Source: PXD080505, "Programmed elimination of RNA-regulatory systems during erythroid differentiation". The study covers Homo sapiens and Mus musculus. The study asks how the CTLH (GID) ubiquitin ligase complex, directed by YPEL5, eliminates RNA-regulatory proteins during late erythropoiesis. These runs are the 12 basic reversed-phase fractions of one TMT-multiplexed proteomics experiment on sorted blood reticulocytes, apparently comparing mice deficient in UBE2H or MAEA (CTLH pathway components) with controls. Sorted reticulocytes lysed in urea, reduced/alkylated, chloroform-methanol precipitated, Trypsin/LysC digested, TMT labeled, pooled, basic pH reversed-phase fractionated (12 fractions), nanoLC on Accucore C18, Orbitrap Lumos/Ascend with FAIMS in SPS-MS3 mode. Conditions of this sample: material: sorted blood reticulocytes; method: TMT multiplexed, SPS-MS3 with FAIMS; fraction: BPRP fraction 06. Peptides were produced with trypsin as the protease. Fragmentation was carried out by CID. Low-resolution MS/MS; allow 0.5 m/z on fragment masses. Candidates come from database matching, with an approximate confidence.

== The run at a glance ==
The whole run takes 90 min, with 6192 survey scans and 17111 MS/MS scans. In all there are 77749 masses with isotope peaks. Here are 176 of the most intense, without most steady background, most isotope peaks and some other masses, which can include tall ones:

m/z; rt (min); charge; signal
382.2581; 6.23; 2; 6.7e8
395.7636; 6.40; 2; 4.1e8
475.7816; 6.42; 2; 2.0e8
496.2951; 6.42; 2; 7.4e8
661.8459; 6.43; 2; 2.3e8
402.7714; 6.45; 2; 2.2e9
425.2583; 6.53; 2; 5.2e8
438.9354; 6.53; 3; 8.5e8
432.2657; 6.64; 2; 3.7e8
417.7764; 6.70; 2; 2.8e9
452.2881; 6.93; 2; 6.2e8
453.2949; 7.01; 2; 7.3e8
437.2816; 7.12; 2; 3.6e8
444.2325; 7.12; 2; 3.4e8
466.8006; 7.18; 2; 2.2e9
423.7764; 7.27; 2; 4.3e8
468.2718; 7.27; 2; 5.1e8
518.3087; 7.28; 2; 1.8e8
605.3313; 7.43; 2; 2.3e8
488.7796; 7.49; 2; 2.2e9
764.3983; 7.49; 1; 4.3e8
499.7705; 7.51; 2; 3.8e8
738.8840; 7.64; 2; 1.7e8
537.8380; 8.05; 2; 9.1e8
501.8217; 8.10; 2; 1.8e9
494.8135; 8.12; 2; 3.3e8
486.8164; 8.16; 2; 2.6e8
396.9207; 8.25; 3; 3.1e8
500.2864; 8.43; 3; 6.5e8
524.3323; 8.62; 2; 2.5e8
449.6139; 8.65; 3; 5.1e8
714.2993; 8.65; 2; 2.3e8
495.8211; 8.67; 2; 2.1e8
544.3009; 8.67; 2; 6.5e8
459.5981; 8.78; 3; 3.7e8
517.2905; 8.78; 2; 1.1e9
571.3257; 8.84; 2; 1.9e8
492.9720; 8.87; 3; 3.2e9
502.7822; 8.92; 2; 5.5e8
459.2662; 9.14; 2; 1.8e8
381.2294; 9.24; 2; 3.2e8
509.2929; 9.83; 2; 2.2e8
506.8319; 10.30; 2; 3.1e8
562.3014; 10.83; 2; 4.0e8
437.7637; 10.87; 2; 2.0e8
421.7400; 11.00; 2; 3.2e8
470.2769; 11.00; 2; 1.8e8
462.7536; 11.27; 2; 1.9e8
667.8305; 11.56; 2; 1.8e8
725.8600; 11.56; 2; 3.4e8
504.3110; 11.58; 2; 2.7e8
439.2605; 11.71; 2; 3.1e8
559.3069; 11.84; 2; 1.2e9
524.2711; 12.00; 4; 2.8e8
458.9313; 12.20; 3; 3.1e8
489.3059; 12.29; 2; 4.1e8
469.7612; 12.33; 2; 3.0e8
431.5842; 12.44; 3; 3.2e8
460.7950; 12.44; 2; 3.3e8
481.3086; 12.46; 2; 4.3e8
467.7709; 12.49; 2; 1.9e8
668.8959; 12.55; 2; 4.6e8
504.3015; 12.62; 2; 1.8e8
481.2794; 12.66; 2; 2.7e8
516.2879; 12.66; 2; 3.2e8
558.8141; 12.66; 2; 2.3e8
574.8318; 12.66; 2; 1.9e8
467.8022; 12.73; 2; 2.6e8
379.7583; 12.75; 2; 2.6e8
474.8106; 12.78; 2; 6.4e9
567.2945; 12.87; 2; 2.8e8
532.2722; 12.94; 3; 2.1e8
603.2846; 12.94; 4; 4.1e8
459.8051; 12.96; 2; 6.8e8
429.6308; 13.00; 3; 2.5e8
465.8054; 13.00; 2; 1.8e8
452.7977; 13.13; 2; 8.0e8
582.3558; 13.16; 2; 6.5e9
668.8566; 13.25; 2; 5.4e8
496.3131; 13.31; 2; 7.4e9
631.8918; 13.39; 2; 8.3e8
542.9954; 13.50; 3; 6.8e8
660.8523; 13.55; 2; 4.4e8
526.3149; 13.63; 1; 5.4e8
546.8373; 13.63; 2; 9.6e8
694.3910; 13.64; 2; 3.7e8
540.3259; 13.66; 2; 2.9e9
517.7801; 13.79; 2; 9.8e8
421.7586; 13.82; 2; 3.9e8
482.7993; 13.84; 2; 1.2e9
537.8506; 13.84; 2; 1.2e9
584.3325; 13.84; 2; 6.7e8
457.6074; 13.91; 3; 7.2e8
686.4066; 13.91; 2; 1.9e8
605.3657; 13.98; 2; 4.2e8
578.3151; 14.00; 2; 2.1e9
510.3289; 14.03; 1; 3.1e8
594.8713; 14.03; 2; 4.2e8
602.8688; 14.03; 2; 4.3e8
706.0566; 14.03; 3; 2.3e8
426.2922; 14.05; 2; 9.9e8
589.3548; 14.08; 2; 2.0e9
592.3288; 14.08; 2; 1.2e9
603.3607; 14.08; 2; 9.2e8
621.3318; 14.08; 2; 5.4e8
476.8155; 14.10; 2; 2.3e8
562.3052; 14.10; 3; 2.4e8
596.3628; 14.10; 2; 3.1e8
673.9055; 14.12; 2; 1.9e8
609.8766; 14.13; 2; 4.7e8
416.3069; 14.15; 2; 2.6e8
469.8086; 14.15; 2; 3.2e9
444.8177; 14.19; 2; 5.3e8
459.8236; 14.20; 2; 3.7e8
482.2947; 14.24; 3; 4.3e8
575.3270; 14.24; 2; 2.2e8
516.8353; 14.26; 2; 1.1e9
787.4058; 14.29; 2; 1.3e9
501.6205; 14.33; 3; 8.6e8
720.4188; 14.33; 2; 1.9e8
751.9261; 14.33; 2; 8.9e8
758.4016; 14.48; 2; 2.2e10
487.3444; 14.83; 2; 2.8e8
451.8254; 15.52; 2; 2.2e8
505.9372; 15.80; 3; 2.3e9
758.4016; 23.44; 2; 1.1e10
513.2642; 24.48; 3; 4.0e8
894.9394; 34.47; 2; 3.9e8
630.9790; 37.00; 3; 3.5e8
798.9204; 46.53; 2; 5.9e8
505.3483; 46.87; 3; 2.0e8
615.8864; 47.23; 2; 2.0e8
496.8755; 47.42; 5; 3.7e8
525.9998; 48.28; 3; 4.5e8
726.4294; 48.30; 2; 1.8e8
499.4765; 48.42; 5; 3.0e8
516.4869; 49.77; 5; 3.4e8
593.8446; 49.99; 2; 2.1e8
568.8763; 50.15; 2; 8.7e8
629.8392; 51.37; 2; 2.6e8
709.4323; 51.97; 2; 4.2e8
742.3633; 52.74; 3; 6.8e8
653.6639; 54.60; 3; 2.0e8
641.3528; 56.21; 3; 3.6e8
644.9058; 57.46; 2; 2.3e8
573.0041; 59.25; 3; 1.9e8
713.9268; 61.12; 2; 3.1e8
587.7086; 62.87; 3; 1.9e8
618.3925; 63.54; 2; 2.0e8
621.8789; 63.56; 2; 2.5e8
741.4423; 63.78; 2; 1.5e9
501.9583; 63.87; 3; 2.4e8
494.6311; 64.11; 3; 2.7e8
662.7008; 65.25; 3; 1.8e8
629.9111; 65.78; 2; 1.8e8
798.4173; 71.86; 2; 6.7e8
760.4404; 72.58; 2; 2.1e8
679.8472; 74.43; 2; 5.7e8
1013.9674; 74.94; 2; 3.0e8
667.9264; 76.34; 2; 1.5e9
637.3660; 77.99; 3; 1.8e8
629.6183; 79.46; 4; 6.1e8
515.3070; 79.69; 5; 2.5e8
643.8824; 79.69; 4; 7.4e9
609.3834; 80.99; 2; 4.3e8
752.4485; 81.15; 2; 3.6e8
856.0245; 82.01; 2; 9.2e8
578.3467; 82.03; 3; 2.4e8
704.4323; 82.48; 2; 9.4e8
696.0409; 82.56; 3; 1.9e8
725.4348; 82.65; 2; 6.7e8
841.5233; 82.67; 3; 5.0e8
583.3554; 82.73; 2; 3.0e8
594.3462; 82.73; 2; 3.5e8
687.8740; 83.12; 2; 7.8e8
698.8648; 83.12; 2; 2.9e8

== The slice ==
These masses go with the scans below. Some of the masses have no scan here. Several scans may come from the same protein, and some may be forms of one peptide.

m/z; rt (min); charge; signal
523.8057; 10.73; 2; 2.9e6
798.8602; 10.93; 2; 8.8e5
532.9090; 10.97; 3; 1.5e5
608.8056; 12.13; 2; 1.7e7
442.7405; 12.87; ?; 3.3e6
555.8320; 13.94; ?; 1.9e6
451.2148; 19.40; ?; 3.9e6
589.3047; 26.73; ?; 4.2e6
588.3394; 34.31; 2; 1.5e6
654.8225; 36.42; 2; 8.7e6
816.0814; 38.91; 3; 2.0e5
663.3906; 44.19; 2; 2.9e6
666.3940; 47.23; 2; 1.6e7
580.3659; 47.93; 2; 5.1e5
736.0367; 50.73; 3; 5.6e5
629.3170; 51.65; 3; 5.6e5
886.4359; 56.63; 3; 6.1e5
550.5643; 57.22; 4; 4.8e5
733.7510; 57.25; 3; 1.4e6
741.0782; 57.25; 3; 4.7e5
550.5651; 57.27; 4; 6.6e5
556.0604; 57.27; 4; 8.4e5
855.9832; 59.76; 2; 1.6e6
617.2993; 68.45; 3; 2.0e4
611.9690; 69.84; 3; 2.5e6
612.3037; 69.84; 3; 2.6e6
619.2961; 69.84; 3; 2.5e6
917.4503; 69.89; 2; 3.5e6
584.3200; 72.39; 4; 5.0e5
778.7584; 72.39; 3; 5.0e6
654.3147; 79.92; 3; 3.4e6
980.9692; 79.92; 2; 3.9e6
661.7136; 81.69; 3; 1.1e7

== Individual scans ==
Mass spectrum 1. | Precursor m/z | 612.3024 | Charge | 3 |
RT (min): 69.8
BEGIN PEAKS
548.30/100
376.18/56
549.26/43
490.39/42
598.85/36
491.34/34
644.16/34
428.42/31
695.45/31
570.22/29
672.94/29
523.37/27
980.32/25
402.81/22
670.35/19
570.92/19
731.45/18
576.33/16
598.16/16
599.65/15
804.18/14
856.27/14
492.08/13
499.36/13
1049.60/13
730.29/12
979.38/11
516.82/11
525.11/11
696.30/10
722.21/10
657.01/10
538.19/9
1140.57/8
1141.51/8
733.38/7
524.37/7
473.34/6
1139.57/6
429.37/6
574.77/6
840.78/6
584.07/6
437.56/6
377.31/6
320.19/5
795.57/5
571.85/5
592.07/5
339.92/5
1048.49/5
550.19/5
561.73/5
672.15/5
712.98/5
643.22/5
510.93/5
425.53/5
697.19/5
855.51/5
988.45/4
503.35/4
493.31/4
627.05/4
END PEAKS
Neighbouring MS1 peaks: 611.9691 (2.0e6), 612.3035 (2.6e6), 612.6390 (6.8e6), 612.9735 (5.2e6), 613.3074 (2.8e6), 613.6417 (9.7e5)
Peak identities:
y1 +K(tmt) 376.18
y3 +GD 548.30
y4 +F 695.45
y5 +C(cam) 855.51
y5^2 428.42
b6 979.38
b6^2 490.39
b7 +C(cam) 1139.57
b7^2 570.22
b8^2 +F 644.16
b10^2 +GD 730.29
y2-H2O 473.34
y1+i 377.31
y3+i 549.26
y4+i 696.30
Candidate: (tmt)-MLDNFEC(cam)FGDK(tmt) with an M+1 precursor
Estimated probability: 99%
Protein: Condensin complex subunit 1 (Ncapd2, Q8K2Z4)

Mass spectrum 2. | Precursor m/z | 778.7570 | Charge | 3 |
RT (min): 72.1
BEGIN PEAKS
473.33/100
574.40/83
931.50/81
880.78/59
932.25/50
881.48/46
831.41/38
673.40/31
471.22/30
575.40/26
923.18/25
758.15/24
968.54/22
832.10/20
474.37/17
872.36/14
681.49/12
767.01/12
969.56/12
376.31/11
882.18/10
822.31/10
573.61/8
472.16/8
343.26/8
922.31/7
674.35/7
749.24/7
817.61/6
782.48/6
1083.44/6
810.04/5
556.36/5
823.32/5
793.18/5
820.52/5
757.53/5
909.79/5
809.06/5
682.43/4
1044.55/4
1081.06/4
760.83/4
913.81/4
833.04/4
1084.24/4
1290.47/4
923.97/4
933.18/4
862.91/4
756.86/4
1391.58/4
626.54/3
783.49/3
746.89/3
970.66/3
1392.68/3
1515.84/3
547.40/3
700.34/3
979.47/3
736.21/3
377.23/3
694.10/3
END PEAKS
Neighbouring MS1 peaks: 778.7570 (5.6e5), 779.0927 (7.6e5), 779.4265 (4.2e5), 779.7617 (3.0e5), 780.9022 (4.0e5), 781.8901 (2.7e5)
Peak identities:
y1 +K(tmt) 376.31
y2 +P 473.33
y3 +T 574.40
y4 +V 673.40
y5 +F 820.52
y9^2 626.54
y15^2 932.25
b1 +(tmt)-L 343.26
b2 +Q 471.22
b4 +PL 681.49
b5 +T 782.48
b7 +SV 968.54
b11^2 700.34
b12^2 +D 758.15
b13^2 +F 831.41
b14^2 +V 880.78
b15^2 +T 931.50
y3-H2O 556.36
b13-H2O^2 822.31
b14-H2O^2 or b14-NH3^2 872.36
y1+i 377.23
b2+i 472.16
y2+i 474.37
y3+i 575.40
y4+i 674.35
b4+i 682.43
b5+i 783.49
b7+i 969.56
Candidate: (tmt)-LQPLTSVDSDNDFVTPK(tmt)
Estimated probability: 99%
Protein: Condensin complex subunit 1 (Ncapd2, Q8K2Z4)

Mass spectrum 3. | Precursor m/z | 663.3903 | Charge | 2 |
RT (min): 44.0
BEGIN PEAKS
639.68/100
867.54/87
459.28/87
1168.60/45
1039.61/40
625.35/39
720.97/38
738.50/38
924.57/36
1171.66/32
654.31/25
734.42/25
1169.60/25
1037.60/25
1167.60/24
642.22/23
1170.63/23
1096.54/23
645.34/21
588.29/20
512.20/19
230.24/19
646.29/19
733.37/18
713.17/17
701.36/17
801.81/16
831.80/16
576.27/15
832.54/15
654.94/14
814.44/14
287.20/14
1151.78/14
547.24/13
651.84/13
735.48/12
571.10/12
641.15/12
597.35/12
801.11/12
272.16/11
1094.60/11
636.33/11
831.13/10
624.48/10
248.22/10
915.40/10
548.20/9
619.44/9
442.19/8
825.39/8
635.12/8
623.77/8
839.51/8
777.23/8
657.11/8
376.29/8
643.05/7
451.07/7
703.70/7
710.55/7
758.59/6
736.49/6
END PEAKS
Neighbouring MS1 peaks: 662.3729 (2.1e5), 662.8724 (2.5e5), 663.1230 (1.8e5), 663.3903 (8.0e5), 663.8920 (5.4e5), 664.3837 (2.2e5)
Peak identities:
y5 459.28
y5^2 230.24
y6 +E 588.29
y7 +I 701.36
y8 +L 814.44
y10 +PQ 1039.61
b1 +(tmt)-G 287.20
b3 +PQ 512.20
b4 +L 625.35
b5 +I 738.50
b6 +E 867.54
b7 +G 924.57
b8 +I 1037.60
b9 +G 1094.60
b10 +G 1151.78
y3-NH3 272.16
a4 597.35
a5 710.55
a6 839.51
precursor-H2O^2 654.31
Candidate: (tmt)-GPQLIEGIGGR
Estimated probability: 99%
Protein: E3 ISG15--protein ligase Herc6 (Herc6, F2Z461)

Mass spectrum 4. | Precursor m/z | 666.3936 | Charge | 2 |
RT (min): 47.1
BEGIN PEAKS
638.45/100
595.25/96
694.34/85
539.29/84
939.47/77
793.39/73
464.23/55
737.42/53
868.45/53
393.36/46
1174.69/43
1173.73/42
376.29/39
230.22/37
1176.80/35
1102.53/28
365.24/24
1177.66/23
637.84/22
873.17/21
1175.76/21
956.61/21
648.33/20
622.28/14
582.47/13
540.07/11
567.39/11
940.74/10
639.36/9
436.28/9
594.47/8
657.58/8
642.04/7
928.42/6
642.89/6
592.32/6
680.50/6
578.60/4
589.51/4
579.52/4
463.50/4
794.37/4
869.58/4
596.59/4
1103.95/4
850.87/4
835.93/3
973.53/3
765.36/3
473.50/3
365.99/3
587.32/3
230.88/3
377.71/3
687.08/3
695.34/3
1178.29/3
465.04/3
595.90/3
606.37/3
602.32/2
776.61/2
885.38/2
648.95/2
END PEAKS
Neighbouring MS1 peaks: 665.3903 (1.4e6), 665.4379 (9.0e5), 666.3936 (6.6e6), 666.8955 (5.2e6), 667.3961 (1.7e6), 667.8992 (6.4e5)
Peak identities:
y1 +K(tmt) 376.29
y2 +Y 539.29
y3 +V 638.45
y4 +V 737.42
y5 +M 868.45
y6 +A 939.47
b1 +(tmt)-Y 393.36
b2 +A 464.23
b3 +M 595.25
b4 +V 694.34
b5 +V 793.39
b6 +Y 956.61
a1 365.24
a2 436.28
a3 567.39
b2+i 465.04
y3+i 639.36
b4+i 695.34
b5+i 794.37
y5+i 869.58
Candidate: (tmt)-YAMVVYK(tmt)
Estimated probability: 99%
Protein: Non-SMC condensin I complex, subunit G (Ncapg, E9PWG6)

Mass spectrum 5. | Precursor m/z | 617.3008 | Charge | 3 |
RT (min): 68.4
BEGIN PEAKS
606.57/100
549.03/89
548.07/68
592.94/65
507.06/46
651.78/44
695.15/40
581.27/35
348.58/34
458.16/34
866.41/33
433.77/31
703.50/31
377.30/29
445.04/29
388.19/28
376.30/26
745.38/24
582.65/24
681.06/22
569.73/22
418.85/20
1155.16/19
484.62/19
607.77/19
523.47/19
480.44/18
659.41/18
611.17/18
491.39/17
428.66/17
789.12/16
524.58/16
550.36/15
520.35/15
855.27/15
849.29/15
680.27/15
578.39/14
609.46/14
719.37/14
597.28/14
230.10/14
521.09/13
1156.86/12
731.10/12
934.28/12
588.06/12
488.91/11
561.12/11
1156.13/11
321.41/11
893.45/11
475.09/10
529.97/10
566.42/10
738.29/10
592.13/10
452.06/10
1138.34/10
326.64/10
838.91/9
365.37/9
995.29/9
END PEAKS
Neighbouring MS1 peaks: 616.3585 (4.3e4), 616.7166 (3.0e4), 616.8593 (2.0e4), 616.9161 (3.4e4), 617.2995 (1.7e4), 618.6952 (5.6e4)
Peak identities:
y1 +K(tmt) 376.30
y3 +GD 548.07
y4 +F 695.15
y5 +C(cam) 855.27
y7^2 +FE 566.42
y9^2 +DN 681.06
b4 719.37
b5 +F 866.41
b5^2 433.77
b6 +E 995.29
b7^2 +C(cam) 578.39
b8^2 +F 651.78
b9^2 +G 680.27
Candidate: (tmt)-M(ox)LDNFEC(cam)FGDK(tmt)
Estimated probability: 99%
Protein: Condensin complex subunit 1 (Ncapd2, Q8K2Z4)

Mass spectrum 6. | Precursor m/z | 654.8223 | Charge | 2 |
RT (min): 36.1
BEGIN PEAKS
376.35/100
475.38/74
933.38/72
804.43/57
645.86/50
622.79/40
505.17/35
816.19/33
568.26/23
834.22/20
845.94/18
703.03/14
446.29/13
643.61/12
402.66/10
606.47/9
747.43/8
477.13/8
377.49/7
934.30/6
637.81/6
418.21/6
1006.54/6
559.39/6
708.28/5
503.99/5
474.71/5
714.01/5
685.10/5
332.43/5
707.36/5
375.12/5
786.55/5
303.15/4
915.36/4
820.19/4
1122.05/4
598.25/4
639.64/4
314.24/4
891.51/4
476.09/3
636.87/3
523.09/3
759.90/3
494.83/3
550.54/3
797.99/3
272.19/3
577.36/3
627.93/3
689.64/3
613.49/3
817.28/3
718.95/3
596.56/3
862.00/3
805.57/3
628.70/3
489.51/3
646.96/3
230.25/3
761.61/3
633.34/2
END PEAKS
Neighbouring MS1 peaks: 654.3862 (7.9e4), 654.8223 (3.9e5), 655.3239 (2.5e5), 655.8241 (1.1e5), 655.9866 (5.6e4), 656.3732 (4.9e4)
Peak identities:
y1 +K(tmt) 376.35
y2 +V 475.38
y3 +M 606.47
y4 +T 707.36
y5 +P 804.43
y5^2 402.66
y6 +S 891.51
y6^2 446.29
y7 +D 1006.54
y8^2 +E 568.26
b2 +(ac)-ME 303.15
b3 +D 418.21
b4 +S 505.17
b6 +PT 703.03
b7 +M 834.22
b8 +V 933.38
y5-H2O 786.55
b7-H2O 816.19
b8-H2O 915.36
precursor-H2O^2 645.86
y1+i 377.49
y5+i 805.57
b7-H2O+i 817.28
b8+i 934.30
Candidate: (ac)-MEDSPTMVK(tmt)
Estimated probability: 99%
Protein: Urea transporter 1 (Slc14a1, Q8VHL0)

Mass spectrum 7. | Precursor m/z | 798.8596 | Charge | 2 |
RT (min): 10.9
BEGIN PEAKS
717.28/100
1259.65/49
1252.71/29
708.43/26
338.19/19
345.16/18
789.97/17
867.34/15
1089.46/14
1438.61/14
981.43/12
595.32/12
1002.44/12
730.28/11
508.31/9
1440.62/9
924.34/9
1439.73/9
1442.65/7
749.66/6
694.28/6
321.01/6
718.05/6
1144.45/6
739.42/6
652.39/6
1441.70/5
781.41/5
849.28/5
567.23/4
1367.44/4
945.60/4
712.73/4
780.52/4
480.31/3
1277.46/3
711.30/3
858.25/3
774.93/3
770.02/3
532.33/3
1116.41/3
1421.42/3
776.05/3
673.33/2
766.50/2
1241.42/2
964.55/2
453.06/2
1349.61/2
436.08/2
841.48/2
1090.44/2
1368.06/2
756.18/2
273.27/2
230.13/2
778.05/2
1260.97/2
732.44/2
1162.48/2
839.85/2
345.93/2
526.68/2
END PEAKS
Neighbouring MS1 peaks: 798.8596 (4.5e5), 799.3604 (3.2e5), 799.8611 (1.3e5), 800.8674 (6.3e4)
Peak identities:
y2 +RY 338.19
y5 +GYD 673.33
y6 +G 730.28
y7 +Q 858.25
y9 +GS 1002.44
y10 +S 1089.46
y11 +Y 1252.71
b1 +(tmt)-D 345.16
b2 +Y 508.31
b3 +S 595.32
b4 +G 652.39
b5 +S 739.42
b6 +Q 867.34
b7 +G 924.34
b8 +G 981.43
b9 +Y 1144.45
b10 +D 1259.65
b11^2 +R 708.43
b8-NH3 964.55
a2 480.31
a3 567.23
a5 711.30
precursor-H2O^2 789.97
y10+i 1090.44
Candidate: (tmt)-DYSGSQGGYDRY
Estimated probability: 99%
Protein: RNA-binding protein 3 (Rbm3, O89086)

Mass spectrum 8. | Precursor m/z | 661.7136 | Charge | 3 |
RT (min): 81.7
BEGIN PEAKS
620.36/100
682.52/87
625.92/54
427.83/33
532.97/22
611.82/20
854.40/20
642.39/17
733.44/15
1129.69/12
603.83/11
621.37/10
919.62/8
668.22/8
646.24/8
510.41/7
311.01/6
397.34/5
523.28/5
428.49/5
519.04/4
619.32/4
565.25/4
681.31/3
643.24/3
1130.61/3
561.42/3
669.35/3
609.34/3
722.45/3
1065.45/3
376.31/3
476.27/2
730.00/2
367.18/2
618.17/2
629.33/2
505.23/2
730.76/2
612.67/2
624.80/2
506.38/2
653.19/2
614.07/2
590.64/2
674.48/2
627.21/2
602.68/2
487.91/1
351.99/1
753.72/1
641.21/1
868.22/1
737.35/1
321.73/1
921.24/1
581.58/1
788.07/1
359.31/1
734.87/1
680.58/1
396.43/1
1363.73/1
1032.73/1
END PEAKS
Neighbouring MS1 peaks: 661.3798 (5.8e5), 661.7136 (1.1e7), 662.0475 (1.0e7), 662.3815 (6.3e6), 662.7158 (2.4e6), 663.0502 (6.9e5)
Peak identities:
y1 +K(tmt) 376.31
y2 +F 523.28
y3 +P 620.36
y4 +I 733.44
y4^2 367.18
y5 +W 919.62
y7 +PL 1129.69
y7^2 565.25
b4 642.39
b6 +PD 854.40
b6^2 427.83
b7^2 +P 476.27
b8^2 +L 532.97
b9^2 +W 625.92
b10 +I 1363.73
b10^2 682.52
y3+i 621.37
b4+i 643.24
y7+i 1130.61
Candidate: (tmt)-GFAHPDPLWIPFK(tmt)
Estimated probability: 99%
Protein: Condensin complex subunit 1 (Ncapd2, Q8K2Z4)

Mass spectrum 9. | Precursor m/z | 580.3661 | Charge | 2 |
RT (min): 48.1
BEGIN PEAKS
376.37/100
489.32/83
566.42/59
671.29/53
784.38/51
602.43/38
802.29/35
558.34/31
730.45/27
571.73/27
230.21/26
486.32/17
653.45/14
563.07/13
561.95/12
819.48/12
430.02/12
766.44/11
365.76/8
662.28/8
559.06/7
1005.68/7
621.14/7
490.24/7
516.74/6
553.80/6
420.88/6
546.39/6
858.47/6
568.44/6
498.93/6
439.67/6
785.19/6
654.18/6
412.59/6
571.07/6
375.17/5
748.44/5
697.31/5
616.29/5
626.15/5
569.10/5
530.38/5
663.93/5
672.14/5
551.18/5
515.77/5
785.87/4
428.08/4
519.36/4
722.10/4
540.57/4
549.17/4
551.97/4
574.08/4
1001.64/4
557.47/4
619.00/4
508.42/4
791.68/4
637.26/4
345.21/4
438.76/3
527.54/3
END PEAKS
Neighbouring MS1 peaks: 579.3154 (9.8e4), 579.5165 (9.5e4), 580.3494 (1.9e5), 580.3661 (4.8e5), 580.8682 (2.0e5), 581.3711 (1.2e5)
Peak identities:
y1 +K(tmt) 376.37
y2 +L 489.32
y3 +L 602.43
y4 +Q 730.45
y4^2 365.76
y5 +Q 858.47
y6^2 +L 486.32
b5 558.34
b6 +L 671.29
b7 +L 784.38
b6-H2O 653.45
b7-H2O 766.44
y5^2 or b4 430.02
y2+i 490.24
b6+i 672.14
b7+i 785.19
Candidate: STLQQLLK(tmt)
Estimated probability: 99%
Protein: Condensin complex subunit 1 (Ncapd2, Q8K2Z4)

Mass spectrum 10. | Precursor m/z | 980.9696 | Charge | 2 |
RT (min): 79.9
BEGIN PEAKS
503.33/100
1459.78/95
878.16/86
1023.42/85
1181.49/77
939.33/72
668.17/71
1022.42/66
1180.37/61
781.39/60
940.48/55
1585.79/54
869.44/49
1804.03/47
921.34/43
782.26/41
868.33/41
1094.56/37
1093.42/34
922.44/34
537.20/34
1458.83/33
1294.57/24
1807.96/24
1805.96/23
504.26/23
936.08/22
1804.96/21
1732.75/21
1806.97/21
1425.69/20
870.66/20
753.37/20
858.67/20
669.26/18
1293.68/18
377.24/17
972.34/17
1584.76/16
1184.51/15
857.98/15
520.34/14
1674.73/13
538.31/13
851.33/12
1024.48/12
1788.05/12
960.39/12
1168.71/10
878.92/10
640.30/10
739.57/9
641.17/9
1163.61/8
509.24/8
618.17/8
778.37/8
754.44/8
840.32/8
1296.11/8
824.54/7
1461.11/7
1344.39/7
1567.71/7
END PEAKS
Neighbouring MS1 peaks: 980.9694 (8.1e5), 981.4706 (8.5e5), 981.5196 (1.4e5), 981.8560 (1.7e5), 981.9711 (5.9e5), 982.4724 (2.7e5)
Peak identities:
y4 503.33
y5 +D 618.17
y6 +C(cam) 778.37
y8 +PF 1022.42
y9 +A 1093.42
y10 +S 1180.37
y11 +I 1293.68
y13 +C(cam)M 1584.76
b1 +(tmt)-F 377.24
b2 +C(cam) 537.20
b3 +M 668.17
b4 +I 781.39
b5 +S 868.33
b6 +A 939.33
y13-NH3 1567.71
b6-H2O 921.34
a2 509.24
a3 640.30
a4 753.37
a5 840.32
y4+i 504.26
b2+i 538.31
b3+i 669.26
b6+i 940.48
Candidate: (tmt)-FC(cam)MISAPFC(cam)DSQLR
Estimated probability: 99%
Protein: Condensin complex subunit 1 (Ncapd2, Q8K2Z4)

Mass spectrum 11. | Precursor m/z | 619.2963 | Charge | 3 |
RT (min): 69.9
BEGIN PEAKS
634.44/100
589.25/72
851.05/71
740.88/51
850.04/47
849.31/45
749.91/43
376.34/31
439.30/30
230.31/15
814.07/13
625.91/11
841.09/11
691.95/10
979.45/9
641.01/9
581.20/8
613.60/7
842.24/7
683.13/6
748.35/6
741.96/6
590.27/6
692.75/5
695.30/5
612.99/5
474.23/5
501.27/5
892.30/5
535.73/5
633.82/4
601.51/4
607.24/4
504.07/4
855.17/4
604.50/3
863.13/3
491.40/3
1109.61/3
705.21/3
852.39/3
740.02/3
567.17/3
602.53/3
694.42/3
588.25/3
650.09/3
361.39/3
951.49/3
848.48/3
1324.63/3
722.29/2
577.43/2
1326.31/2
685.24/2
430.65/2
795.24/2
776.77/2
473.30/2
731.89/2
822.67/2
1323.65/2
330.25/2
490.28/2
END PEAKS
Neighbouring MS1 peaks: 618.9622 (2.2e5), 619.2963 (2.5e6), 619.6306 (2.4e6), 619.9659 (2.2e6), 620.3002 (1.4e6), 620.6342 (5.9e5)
Relative to scan 5, this peptide measures about 5.99 Da heavier. Shared peaks include that scan's y1 and y4. Shifted by that mass, divided by the ion's charge: scan 5's b7^2 to 581.20.
Peak identities:
y1 +K(tmt) 376.34
y2 +D 491.40
y4 +FG 695.30
y7^2 +FE(na)C(cam) 577.43
y8^2 +N 634.44
y9^2 +D 691.95
y10^2 +L 748.35
b3 +(tmt)-MLD 589.25
b6^2 +NFE(na) 501.27
b7^2 +C(cam) 581.20
b10^2 +FGD 740.88
y2-H2O 473.30
b4-H2O 685.24
b3+i 590.27
Candidate: (tmt)-MLDNFEC(cam)FGDK(tmt) with a sodium ion in place of a proton (+21.982 Da) (unlocalised)
Estimated probability: 90%
Protein: Condensin complex subunit 1 (Ncapd2, Q8K2Z4)

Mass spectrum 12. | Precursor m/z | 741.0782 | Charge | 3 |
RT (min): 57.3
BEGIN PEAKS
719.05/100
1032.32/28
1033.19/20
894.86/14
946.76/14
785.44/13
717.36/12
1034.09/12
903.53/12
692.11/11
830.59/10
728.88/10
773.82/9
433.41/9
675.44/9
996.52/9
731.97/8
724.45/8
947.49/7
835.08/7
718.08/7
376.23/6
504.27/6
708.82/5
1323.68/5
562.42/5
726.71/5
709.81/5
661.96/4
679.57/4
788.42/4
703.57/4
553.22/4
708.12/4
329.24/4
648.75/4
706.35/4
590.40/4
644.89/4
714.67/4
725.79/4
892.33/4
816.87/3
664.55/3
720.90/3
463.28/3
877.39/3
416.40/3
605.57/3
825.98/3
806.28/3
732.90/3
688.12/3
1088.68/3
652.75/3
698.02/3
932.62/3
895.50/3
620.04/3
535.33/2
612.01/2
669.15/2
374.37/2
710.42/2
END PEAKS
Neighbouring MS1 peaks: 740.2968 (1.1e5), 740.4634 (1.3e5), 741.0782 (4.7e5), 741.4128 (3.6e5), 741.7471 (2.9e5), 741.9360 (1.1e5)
Peak identities:
y1 +K(tmt) 376.23
y2 +G 433.41
y3 +E 562.42
y4 +L 675.44
y5 +L 788.42
y14^2 785.44
y15^2 +V 835.08
y16^2 +H 903.53
y17^2 +S 946.76
b1 +(tmt)-V 329.24
b3 +SH 553.22
b13^2 717.36
b14^2 +L 773.82
b15^2 +L 830.59
b3-H2O 535.33
b16^2 or y16-H2O^2 894.86
Candidate: (tmt)-VSHVSTGGGASLELLEGK(tmt) with a sodium ion in place of a proton (+21.982 Da) (unlocalised)
Estimated probability: 90%
Protein: Phosphoglycerate kinase 1 (Pgk1, P09411) (or a close relative)

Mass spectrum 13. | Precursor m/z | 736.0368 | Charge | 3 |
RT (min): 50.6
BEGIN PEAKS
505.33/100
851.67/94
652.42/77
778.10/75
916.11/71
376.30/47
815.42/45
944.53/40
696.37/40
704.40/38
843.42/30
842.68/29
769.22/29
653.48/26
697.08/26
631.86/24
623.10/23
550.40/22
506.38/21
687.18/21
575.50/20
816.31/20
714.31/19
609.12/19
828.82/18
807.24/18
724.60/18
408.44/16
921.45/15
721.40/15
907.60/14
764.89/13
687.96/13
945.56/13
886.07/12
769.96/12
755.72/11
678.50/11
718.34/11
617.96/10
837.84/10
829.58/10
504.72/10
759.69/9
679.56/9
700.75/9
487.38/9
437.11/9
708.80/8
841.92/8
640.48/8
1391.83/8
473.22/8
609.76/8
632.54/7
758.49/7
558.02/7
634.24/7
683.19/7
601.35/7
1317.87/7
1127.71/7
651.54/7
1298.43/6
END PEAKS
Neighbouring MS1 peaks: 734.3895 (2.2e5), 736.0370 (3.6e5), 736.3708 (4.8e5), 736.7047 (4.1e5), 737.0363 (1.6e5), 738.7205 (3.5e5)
Peak identities:
y1 +K(tmt) 376.30
y2 +E 505.33
y3 +F 652.42
y4 +Y 815.42
y4^2 408.44
y5 +E 944.53
y7^2 +GL 558.02
y10^2 +NGN 700.75
y11^2 +E 764.89
y12^2 +Q 828.82
b4 437.11
b5 +I 550.40
b6 +Q 678.50
b8 +EN 921.45
b11^2 +GNG 575.50
b12^2 +L 631.86
b13 +E 1391.83
b13^2 696.37
b14^2 +Y 778.10
b15^2 +F 851.67
b16^2 +E 916.11
y2-H2O 487.38
y2+i 506.38
y3+i 653.48
y4+i 816.31
y5+i 945.56
Candidate: HDIAIQENGNGLEYFEK(tmt)
Estimated probability: 99%
Protein: Amidophosphoribosyltransferase (Ppat, Q8CIH9)

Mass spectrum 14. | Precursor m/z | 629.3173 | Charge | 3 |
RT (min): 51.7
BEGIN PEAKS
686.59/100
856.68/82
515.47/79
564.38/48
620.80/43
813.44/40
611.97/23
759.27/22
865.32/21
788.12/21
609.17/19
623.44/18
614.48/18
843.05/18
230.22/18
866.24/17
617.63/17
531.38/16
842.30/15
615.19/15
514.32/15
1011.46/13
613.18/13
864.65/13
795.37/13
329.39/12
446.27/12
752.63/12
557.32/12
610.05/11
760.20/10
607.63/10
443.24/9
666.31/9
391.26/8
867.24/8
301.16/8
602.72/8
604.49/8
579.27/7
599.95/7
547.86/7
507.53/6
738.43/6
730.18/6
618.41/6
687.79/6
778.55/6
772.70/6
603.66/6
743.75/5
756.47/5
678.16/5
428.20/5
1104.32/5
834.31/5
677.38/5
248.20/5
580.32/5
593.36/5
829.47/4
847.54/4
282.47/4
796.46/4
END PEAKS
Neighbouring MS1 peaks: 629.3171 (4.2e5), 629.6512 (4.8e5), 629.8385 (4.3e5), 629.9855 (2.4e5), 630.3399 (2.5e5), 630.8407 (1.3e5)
Peak identities: none made
Candidate: unassigned

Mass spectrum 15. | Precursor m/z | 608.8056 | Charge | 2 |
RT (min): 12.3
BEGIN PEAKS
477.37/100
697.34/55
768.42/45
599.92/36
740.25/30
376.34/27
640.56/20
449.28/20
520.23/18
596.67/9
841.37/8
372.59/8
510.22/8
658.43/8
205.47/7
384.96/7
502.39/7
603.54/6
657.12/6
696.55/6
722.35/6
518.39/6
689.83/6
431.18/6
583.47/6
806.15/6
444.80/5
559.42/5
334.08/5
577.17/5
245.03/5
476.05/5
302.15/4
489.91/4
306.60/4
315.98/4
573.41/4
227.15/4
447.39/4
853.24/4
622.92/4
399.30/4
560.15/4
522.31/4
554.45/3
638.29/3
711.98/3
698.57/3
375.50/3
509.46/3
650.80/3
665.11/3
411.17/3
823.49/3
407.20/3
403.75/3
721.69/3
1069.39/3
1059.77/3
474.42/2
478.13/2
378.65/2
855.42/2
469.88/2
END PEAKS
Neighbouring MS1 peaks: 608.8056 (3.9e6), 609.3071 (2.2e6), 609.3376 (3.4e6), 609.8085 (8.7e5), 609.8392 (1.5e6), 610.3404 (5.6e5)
Peak identities:
y1 +K(tmt) 376.34
y2 +T 477.37
y3 +Y 640.56
y4 +G 697.34
y5 +A 768.42
b3 +FGE 334.08
b4 +D 449.28
b5 +A 520.23
b6 +G 577.17
b7 +Y 740.25
b8 +T 841.37
b4-H2O 431.18
b7-H2O 722.35
b8-H2O 823.49
precursor-H2O^2 599.92
Candidate: FGEDAGYTK(tmt)
Estimated probability: 99%
Protein: Ubiquitin thioesterase OTU1 (Yod1, Q8CB27)

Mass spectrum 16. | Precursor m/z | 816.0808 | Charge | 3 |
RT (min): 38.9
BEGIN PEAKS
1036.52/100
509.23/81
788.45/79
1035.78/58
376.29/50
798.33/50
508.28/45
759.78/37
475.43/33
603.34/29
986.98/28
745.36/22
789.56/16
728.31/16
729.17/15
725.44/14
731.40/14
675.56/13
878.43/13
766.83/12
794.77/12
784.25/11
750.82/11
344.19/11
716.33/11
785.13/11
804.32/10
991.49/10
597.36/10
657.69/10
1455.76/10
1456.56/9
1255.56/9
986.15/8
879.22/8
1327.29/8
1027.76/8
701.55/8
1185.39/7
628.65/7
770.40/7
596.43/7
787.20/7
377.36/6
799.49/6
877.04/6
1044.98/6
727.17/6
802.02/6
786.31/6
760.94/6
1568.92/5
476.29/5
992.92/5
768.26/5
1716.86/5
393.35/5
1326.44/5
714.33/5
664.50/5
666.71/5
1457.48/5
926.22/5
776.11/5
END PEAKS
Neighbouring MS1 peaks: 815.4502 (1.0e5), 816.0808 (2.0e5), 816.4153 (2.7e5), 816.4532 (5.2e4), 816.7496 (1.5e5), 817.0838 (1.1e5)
Peak identities:
y1 +K(tmt) 376.29
y2 +V 475.43
y3 +Q 603.34
y4 +Q 731.40
y5 +M(ox) 878.43
y6 +L 991.49
y8^2 +AE 596.43
b1 +(tmt)-N 344.19
b4 +PGV 597.36
b6 +GN 768.26
b11 1255.56
b12 +A 1326.44
b13 +E 1455.76
b13^2 728.31
b18^2 1035.78
y4-NH3 714.33
y11-NH3^2 or y11-H2O^2 745.36
y1+i 377.36
y2+i 476.29
b13+i 1456.56
Candidate: (tmt)-NPGVGNGDDEAAELM(ox)QQVK(tmt)
Estimated probability: 99%
Protein: Microtubule-associated protein RP/EB family member 1 (Mapre1, Q61166)

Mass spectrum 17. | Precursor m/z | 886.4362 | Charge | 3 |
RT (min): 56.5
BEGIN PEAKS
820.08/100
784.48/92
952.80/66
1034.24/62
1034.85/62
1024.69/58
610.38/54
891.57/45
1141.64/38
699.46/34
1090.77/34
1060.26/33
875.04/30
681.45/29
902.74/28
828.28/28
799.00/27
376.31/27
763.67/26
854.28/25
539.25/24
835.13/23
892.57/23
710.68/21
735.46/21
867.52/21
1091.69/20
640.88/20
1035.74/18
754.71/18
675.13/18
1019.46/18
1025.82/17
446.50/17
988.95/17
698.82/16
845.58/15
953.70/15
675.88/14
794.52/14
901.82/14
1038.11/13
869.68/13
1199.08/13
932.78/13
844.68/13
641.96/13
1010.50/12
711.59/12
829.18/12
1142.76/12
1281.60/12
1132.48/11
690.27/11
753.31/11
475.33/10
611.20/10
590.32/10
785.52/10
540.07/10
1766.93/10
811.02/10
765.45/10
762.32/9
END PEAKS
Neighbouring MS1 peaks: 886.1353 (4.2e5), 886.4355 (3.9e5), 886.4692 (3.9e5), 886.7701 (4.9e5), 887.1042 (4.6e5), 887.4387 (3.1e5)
Peak identities:
y1 +K(tmt) 376.31
y2 +Y 539.25
y3 +A 610.38
y4 +A 681.45
y5 +I 794.52
y6 +P 891.57
y6^2 446.50
y8 +AQ 1090.77
b8^2 640.88
b11^2 +SAE 784.48
b12^2 +A 820.08
b15^2 +QPI 988.95
b16^2 +A 1024.69
b17^2 +A 1060.26
b18^2 +Y 1141.64
b11-H3PO4^2 735.46
b13-H3PO4^2 835.13
b13-H2O^2 875.04
y15^2 or b14^2 932.78
y2+i 540.07
y3+i 611.20
y6+i 892.57
y8+i 1091.69
Candidate: (tmt)-HYS(ph)PEDELSAEAQPIAAYK(tmt)
Estimated probability: 70%
Runners-up: (tmt)-HYSPEDELS(ph)AEAQPIAAYK(tmt) (prob. 15%); (tmt)-HY(ph)SPEDELSAEAQPIAAYK(tmt) (prob. 5%)
Protein: AP2 associated kinase 1 (Aak1, A0A571BEI2)

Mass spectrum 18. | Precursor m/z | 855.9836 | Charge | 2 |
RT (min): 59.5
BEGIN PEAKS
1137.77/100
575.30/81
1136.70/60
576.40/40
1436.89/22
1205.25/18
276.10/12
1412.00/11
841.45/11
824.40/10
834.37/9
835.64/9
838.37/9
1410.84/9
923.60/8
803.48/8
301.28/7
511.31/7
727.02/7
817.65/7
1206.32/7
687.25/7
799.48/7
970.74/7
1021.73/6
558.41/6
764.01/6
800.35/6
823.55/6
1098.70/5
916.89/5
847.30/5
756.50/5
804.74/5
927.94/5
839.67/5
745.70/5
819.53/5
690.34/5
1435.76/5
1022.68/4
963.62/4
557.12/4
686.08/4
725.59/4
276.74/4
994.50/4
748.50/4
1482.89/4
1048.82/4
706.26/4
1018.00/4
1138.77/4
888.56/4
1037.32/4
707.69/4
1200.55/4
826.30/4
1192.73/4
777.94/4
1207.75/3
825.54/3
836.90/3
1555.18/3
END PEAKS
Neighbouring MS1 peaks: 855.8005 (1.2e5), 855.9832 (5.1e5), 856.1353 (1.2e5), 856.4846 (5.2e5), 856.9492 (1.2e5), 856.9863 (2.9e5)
Peak identities:
y2 +TR 276.10
y5 +PSD 575.30
y6 +D 690.34
y8 +VV 888.56
y11 +VNV 1200.55
y13 +PI 1410.84
b1 +(tmt)-A 301.28
b3 +PI 511.31
b6 +VNV 823.55
b8 +VV 1021.73
b9 +D 1136.70
b12 +PSD 1435.76
y5-NH3 558.41
y5+i 576.40
b8+i 1022.68
Candidate: (tmt)-APIVNVVVDPSDTR
Estimated probability: 90%
Protein: Non-SMC condensin I complex, subunit G (Ncapg, E9PWG6)

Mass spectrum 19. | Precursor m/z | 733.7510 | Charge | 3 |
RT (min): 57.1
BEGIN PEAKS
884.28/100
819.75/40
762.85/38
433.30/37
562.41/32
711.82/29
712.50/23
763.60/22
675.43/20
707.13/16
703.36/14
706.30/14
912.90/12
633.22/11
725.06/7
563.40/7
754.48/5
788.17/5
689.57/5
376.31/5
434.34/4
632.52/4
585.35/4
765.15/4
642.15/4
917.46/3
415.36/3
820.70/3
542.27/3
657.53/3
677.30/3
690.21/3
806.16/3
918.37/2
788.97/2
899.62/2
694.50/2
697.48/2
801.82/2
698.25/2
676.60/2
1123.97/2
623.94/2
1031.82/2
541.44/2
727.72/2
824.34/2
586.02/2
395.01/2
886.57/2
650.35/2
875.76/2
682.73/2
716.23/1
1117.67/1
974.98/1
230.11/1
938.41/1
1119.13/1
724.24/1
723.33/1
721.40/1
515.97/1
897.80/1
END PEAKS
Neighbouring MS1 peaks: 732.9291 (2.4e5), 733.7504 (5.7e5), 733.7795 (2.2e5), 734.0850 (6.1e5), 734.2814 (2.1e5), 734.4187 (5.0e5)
Against scan 12, the neutral mass is about 21.98 Da lighter. Shared peaks include that scan's y1, y2, y3 and y4. Moved by the same mass, divided by the ion's charge: scan 12's b13^2 to 706.30, b14^2 to 762.85, b15^2 to 819.75.
Peak identities:
y1 +K(tmt) 376.31
y2 +G 433.30
y3 +E 562.41
y4 +L 675.43
y6 +EL 917.46
b10^2 542.27
b11^2 +S 585.35
b12^2 +L 642.15
b13^2 +E 706.30
b14^2 +L 762.85
b15^2 +L 819.75
b16^2 +E 884.28
b17^2 +G 912.90
y2-H2O 415.36
y6-H2O 899.62
b13-H2O^2 697.48
b12-H2O^2 or b12-NH3^2 633.22
y2+i 434.34
y3+i 563.40
y4+i 676.60
y6+i 918.37
Candidate: (tmt)-VSHVSTGGGASLELLEGK(tmt)
Estimated probability: 99%
Protein: Phosphoglycerate kinase 1 (Pgk1, P09411) (or a close relative)

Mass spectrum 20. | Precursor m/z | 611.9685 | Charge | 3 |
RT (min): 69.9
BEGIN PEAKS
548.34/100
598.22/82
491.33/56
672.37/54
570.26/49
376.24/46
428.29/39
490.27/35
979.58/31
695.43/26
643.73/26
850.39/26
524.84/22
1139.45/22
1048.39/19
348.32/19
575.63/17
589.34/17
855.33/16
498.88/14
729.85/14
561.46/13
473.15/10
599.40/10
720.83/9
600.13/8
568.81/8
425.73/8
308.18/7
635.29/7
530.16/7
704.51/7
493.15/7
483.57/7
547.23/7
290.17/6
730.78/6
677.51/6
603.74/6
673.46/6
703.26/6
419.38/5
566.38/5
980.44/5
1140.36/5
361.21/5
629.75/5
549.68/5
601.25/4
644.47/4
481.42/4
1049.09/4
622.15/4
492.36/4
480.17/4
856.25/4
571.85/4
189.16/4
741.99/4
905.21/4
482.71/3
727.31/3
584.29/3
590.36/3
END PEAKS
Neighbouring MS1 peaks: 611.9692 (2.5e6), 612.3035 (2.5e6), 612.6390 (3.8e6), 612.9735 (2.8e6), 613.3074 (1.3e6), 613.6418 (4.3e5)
Against scan 5, the neutral mass is about 16.00 Da lighter. Shared peaks include that scan's y1, y3, y4, y5 and y7^2. Shifted by that mass, divided by the ion's charge: that scan's b4 to 703.26, b5 to 850.39, b5^2 to 425.73, b6 to 979.58, b7^2 to 570.26.
Peak identities:
y1 +K(tmt) 376.24
y2 +D 491.33
y3 +G 548.34
y4 +F 695.43
y4^2 348.32
y5 +C(cam) 855.33
y5^2 428.29
y7^2 +FE 566.38
b1 +(tmt)-M 361.21
b3 +LD 589.34
b4 +N 703.26
b5 +F 850.39
b5^2 425.73
b6 +E 979.58
b6^2 490.27
b7 +C(cam) 1139.45
b7^2 570.26
b8^2 +F 643.73
b9^2 +G 672.37
b10^2 +D 729.85
b10-H2O^2 720.83
b7-H2O^2 or a3 561.46
y2+i 492.36
b3+i 590.36
y5+i 856.25
b6+i 980.44
b7+i 1140.36
Candidate: (tmt)-MLDNFEC(cam)FGDK(tmt)
Estimated probability: 99%
Protein: Condensin complex subunit 1 (Ncapd2, Q8K2Z4)

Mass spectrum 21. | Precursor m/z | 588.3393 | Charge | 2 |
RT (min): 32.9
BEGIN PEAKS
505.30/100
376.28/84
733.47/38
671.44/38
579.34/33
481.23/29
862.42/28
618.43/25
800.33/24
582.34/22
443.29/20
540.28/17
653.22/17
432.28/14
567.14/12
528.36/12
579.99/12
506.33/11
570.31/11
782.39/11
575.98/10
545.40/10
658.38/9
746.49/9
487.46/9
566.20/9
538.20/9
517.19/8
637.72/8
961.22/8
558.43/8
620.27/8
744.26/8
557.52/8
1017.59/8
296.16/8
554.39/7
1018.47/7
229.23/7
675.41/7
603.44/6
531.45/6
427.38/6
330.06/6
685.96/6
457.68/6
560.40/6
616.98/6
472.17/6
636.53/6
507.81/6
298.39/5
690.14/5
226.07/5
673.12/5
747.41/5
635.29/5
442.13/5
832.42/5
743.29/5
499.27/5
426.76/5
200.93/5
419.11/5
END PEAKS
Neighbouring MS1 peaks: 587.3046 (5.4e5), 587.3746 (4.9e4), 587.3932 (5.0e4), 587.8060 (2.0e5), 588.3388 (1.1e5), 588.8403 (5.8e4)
Peak identities:
y1 +K(tmt) 376.28
y2 +E 505.30
y3 +L 618.43
y4 +D 733.47
y5 +E 862.42
y6^2 +V 481.23
b4 443.29
b5 +D 558.43
b6 +L 671.44
b7 +E 800.33
b3-H2O 296.16
b5-H2O 540.28
b7-H2O 782.39
precursor-H2O^2 579.34
y2+i 506.33
Candidate: LTVEDLEK(tmt)
Estimated probability: 99%
Protein: Microtubule-associated protein RP/EB family member 1 (Mapre1, Q61166)

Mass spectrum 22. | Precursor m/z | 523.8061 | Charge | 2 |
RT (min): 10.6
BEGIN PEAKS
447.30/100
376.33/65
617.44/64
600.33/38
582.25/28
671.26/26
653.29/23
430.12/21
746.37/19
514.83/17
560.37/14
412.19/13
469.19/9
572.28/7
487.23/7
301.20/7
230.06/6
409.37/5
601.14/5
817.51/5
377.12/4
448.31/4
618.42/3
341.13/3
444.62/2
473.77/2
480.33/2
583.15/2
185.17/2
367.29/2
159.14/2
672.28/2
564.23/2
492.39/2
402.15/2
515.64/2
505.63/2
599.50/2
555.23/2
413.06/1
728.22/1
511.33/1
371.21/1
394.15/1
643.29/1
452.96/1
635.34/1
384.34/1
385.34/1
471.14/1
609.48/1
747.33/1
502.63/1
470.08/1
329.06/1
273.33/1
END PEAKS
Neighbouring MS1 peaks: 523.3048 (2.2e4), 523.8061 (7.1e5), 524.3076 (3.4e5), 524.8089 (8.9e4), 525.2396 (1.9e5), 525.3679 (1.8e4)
Peak identities:
y1 +K(tmt) 376.33
y2 +A 447.30
y3 +L 560.37
y4 +G 617.44
y5 +E 746.37
y6 +A 817.51
y6^2 409.37
b3 +TGA 230.06
b4 +A 301.20
b5 +E 430.12
b6 +G 487.23
b7 +L 600.33
b8 +A 671.26
b5-H2O 412.19
b6-H2O 469.19
b7-H2O 582.25
b8-H2O 653.29
a7 572.28
precursor-H2O^2 514.83
b5-H2O+i 413.06
y2+i 448.31
b6-H2O+i 470.08
b7-H2O+i 583.15
b7+i 601.14
y4+i 618.42
b8+i 672.28
y5+i 747.33
Candidate: TGAAEGLAK(tmt)
Estimated probability: 99%
Protein: Non-SMC condensin I complex, subunit G (Ncapg, E9PWG6)

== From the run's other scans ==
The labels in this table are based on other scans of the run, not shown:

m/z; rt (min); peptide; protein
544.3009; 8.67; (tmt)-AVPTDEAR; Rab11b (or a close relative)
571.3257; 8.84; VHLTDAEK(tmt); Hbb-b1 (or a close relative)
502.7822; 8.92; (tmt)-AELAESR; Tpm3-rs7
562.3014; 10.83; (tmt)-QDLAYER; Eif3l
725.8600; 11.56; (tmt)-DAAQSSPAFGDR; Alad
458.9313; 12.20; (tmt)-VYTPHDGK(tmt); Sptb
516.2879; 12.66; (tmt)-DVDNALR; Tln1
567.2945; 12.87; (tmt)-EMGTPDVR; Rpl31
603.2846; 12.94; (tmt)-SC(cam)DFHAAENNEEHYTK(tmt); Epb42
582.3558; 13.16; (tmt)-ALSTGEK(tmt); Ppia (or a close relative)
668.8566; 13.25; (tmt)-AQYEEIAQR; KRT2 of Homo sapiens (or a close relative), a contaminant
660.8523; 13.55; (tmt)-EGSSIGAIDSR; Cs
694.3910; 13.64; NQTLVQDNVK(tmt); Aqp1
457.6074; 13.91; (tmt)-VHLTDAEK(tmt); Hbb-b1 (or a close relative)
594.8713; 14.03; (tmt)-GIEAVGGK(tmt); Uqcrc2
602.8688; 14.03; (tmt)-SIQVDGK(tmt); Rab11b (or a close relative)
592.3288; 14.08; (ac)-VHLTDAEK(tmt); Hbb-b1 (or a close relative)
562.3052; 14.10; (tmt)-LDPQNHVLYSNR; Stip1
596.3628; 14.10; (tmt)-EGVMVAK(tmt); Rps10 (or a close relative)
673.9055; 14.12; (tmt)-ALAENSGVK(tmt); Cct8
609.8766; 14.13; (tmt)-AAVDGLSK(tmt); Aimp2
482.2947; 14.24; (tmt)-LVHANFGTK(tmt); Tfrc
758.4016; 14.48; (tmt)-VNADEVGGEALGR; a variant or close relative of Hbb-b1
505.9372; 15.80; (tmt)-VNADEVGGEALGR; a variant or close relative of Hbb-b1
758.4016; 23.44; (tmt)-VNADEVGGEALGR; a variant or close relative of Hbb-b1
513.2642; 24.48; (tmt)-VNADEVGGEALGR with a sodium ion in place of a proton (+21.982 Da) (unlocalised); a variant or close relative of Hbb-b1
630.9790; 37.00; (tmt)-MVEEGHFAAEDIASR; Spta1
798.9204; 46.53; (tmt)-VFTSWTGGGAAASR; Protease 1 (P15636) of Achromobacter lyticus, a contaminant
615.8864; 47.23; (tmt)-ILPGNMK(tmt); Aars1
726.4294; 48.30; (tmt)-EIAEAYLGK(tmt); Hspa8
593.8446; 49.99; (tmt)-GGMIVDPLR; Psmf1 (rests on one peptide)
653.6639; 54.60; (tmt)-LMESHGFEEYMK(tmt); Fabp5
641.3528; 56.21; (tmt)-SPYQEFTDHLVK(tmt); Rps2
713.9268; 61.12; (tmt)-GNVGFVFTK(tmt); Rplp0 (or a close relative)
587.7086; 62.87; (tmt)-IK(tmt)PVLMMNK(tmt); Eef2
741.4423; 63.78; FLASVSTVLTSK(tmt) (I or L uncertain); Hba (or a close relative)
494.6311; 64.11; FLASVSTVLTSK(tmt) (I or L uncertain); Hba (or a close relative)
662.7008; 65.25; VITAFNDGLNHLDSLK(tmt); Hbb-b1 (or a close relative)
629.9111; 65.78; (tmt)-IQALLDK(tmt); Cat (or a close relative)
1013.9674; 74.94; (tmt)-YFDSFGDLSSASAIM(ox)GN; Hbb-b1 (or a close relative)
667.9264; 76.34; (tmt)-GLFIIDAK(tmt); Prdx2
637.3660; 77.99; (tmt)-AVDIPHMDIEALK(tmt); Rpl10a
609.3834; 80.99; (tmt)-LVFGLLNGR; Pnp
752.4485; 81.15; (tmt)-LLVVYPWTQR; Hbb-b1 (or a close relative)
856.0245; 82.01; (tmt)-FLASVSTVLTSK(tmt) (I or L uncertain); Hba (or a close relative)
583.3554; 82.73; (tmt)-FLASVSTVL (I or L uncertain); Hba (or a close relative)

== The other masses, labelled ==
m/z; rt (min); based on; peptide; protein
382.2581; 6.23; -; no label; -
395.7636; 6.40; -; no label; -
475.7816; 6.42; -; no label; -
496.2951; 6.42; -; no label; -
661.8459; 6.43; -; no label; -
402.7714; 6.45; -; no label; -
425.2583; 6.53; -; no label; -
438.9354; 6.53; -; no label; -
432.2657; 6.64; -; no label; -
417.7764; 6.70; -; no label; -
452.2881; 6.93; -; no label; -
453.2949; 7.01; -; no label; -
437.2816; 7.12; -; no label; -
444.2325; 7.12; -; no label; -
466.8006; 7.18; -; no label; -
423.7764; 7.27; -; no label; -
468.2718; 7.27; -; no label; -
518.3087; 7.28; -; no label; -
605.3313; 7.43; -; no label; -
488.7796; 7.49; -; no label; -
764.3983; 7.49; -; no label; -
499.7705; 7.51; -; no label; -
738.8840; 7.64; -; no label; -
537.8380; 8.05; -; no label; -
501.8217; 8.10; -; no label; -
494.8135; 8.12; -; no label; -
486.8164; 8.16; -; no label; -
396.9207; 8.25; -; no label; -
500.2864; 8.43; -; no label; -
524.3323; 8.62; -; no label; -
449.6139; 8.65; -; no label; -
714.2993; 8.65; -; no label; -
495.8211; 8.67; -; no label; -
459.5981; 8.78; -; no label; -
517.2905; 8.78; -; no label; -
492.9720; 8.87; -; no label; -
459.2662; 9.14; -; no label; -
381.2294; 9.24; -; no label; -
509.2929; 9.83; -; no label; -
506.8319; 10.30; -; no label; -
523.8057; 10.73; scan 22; TGAAEGLAK(tmt); Ncapg
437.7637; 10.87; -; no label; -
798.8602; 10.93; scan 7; (tmt)-DYSGSQGGYDRY; Rbm3
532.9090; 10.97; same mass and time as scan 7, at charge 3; (tmt)-DYSGSQGGYDRY; Rbm3
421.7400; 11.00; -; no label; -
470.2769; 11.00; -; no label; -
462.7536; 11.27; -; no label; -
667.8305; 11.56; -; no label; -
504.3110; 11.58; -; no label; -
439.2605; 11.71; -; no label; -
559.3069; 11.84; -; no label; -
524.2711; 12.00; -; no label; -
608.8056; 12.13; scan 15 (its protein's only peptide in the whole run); FGEDAGYTK(tmt); Yod1 (rests on one peptide)
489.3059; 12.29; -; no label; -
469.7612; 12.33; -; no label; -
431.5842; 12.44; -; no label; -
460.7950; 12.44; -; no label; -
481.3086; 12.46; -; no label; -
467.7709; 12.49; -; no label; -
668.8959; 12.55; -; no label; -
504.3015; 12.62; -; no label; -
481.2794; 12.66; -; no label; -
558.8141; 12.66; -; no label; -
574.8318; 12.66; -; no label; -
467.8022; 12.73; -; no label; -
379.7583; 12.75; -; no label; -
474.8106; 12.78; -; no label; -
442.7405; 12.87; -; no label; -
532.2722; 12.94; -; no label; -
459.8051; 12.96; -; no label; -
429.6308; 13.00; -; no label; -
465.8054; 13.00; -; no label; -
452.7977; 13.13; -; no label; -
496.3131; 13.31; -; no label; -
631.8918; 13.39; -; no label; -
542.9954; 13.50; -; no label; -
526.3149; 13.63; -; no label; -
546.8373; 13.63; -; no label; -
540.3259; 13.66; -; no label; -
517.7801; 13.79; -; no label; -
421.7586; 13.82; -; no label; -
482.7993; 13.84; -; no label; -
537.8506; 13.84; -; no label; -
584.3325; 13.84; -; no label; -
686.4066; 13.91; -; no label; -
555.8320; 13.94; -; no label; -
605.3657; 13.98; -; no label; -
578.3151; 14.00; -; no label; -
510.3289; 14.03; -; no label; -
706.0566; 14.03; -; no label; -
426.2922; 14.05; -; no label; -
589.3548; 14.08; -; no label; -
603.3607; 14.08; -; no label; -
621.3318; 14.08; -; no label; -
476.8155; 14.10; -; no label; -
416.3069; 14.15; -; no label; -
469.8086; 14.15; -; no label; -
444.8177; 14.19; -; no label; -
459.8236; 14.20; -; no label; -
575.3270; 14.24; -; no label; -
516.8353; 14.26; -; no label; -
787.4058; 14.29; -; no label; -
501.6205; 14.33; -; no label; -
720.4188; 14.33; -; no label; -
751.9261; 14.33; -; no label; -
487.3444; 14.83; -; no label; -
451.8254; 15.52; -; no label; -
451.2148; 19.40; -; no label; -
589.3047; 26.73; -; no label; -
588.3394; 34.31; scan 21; LTVEDLEK(tmt); Mapre1
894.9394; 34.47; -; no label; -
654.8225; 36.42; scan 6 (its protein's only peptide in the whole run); (ac)-MEDSPTMVK(tmt); Slc14a1 (rests on one peptide)
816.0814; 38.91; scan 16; (tmt)-NPGVGNGDDEAAELM(ox)QQVK(tmt); Mapre1
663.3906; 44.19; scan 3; (tmt)-GPQLIEGIGGR; Herc6
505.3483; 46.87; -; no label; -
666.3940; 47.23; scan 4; (tmt)-YAMVVYK(tmt); Ncapg
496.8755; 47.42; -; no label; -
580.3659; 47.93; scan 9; STLQQLLK(tmt); Ncapd2
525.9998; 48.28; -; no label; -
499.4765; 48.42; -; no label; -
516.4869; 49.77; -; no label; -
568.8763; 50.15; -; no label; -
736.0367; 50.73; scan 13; HDIAIQENGNGLEYFEK(tmt); Ppat
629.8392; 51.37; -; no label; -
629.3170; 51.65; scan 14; no label; -
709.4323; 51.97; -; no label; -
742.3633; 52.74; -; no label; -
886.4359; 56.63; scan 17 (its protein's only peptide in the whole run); (tmt)-HYS(ph)PEDELSAEAQPIAAYK(tmt) (site uncertain); Aak1 (rests on one peptide)
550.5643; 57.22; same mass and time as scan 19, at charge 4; (tmt)-VSHVSTGGGASLELLEGK(tmt); Pgk1 (or a close relative)
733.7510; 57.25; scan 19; (tmt)-VSHVSTGGGASLELLEGK(tmt); Pgk1 (or a close relative)
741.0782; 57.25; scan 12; (tmt)-VSHVSTGGGASLELLEGK(tmt) with a sodium ion in place of a proton (+21.982 Da) (unlocalised); Pgk1 (or a close relative)
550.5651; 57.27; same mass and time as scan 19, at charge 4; (tmt)-VSHVSTGGGASLELLEGK(tmt); Pgk1 (or a close relative)
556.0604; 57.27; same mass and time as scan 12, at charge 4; (tmt)-VSHVSTGGGASLELLEGK(tmt) and a sodium ion in place of a proton (+21.982 Da), position not fixed by the fragments; Pgk1 (or a close relative)
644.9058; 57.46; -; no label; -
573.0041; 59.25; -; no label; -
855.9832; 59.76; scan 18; (tmt)-APIVNVVVDPSDTR; Ncapg
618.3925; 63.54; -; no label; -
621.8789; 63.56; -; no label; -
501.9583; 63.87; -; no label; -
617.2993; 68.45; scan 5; (tmt)-M(ox)LDNFEC(cam)FGDK(tmt); Ncapd2
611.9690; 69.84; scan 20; (tmt)-MLDNFEC(cam)FGDK(tmt); Ncapd2
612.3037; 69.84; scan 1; (tmt)-MLDNFEC(cam)FGDK(tmt) with an M+1 precursor; Ncapd2
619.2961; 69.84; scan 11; (tmt)-MLDNFEC(cam)FGDK(tmt) + a sodium ion in place of a proton (+21.982 Da) (site open); Ncapd2
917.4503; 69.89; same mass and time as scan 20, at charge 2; (tmt)-MLDNFEC(cam)FGDK(tmt); Ncapd2
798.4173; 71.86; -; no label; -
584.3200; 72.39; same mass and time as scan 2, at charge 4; (tmt)-LQPLTSVDSDNDFVTPK(tmt); Ncapd2
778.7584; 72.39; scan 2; (tmt)-LQPLTSVDSDNDFVTPK(tmt); Ncapd2
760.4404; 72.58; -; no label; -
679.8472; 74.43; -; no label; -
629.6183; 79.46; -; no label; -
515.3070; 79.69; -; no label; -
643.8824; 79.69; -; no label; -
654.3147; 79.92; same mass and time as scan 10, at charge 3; (tmt)-FC(cam)MISAPFC(cam)DSQLR; Ncapd2
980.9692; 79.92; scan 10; (tmt)-FC(cam)MISAPFC(cam)DSQLR; Ncapd2
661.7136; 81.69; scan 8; (tmt)-GFAHPDPLWIPFK(tmt); Ncapd2
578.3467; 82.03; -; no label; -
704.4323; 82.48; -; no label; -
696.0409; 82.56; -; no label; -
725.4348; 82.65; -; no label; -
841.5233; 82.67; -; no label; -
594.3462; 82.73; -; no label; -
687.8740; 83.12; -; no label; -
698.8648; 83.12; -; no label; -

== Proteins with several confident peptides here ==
- Scans 1, 2, 5, 8, 9, 10, 11 and 20: 5 peptides of Condensin complex subunit 1 (Ncapd2, Q8K2Z4). These scans cover residues 488-495, 846-858, 1034-1047, 1233-1243 and 1315-1331 of its 1392 residues.
- Scans 4, 18 and 22: 3 peptides of Non-SMC condensin I complex, subunit G (Ncapg, E9PWG6). These scans cover residues 54-60, 471-484 and 707-715 of its 1004 residues.
- Scans 16 and 21: 2 peptides of Microtubule-associated protein RP/EB family member 1 (Mapre1, Q61166). These scans cover residues 183-201 and 205-212 of its 268 residues.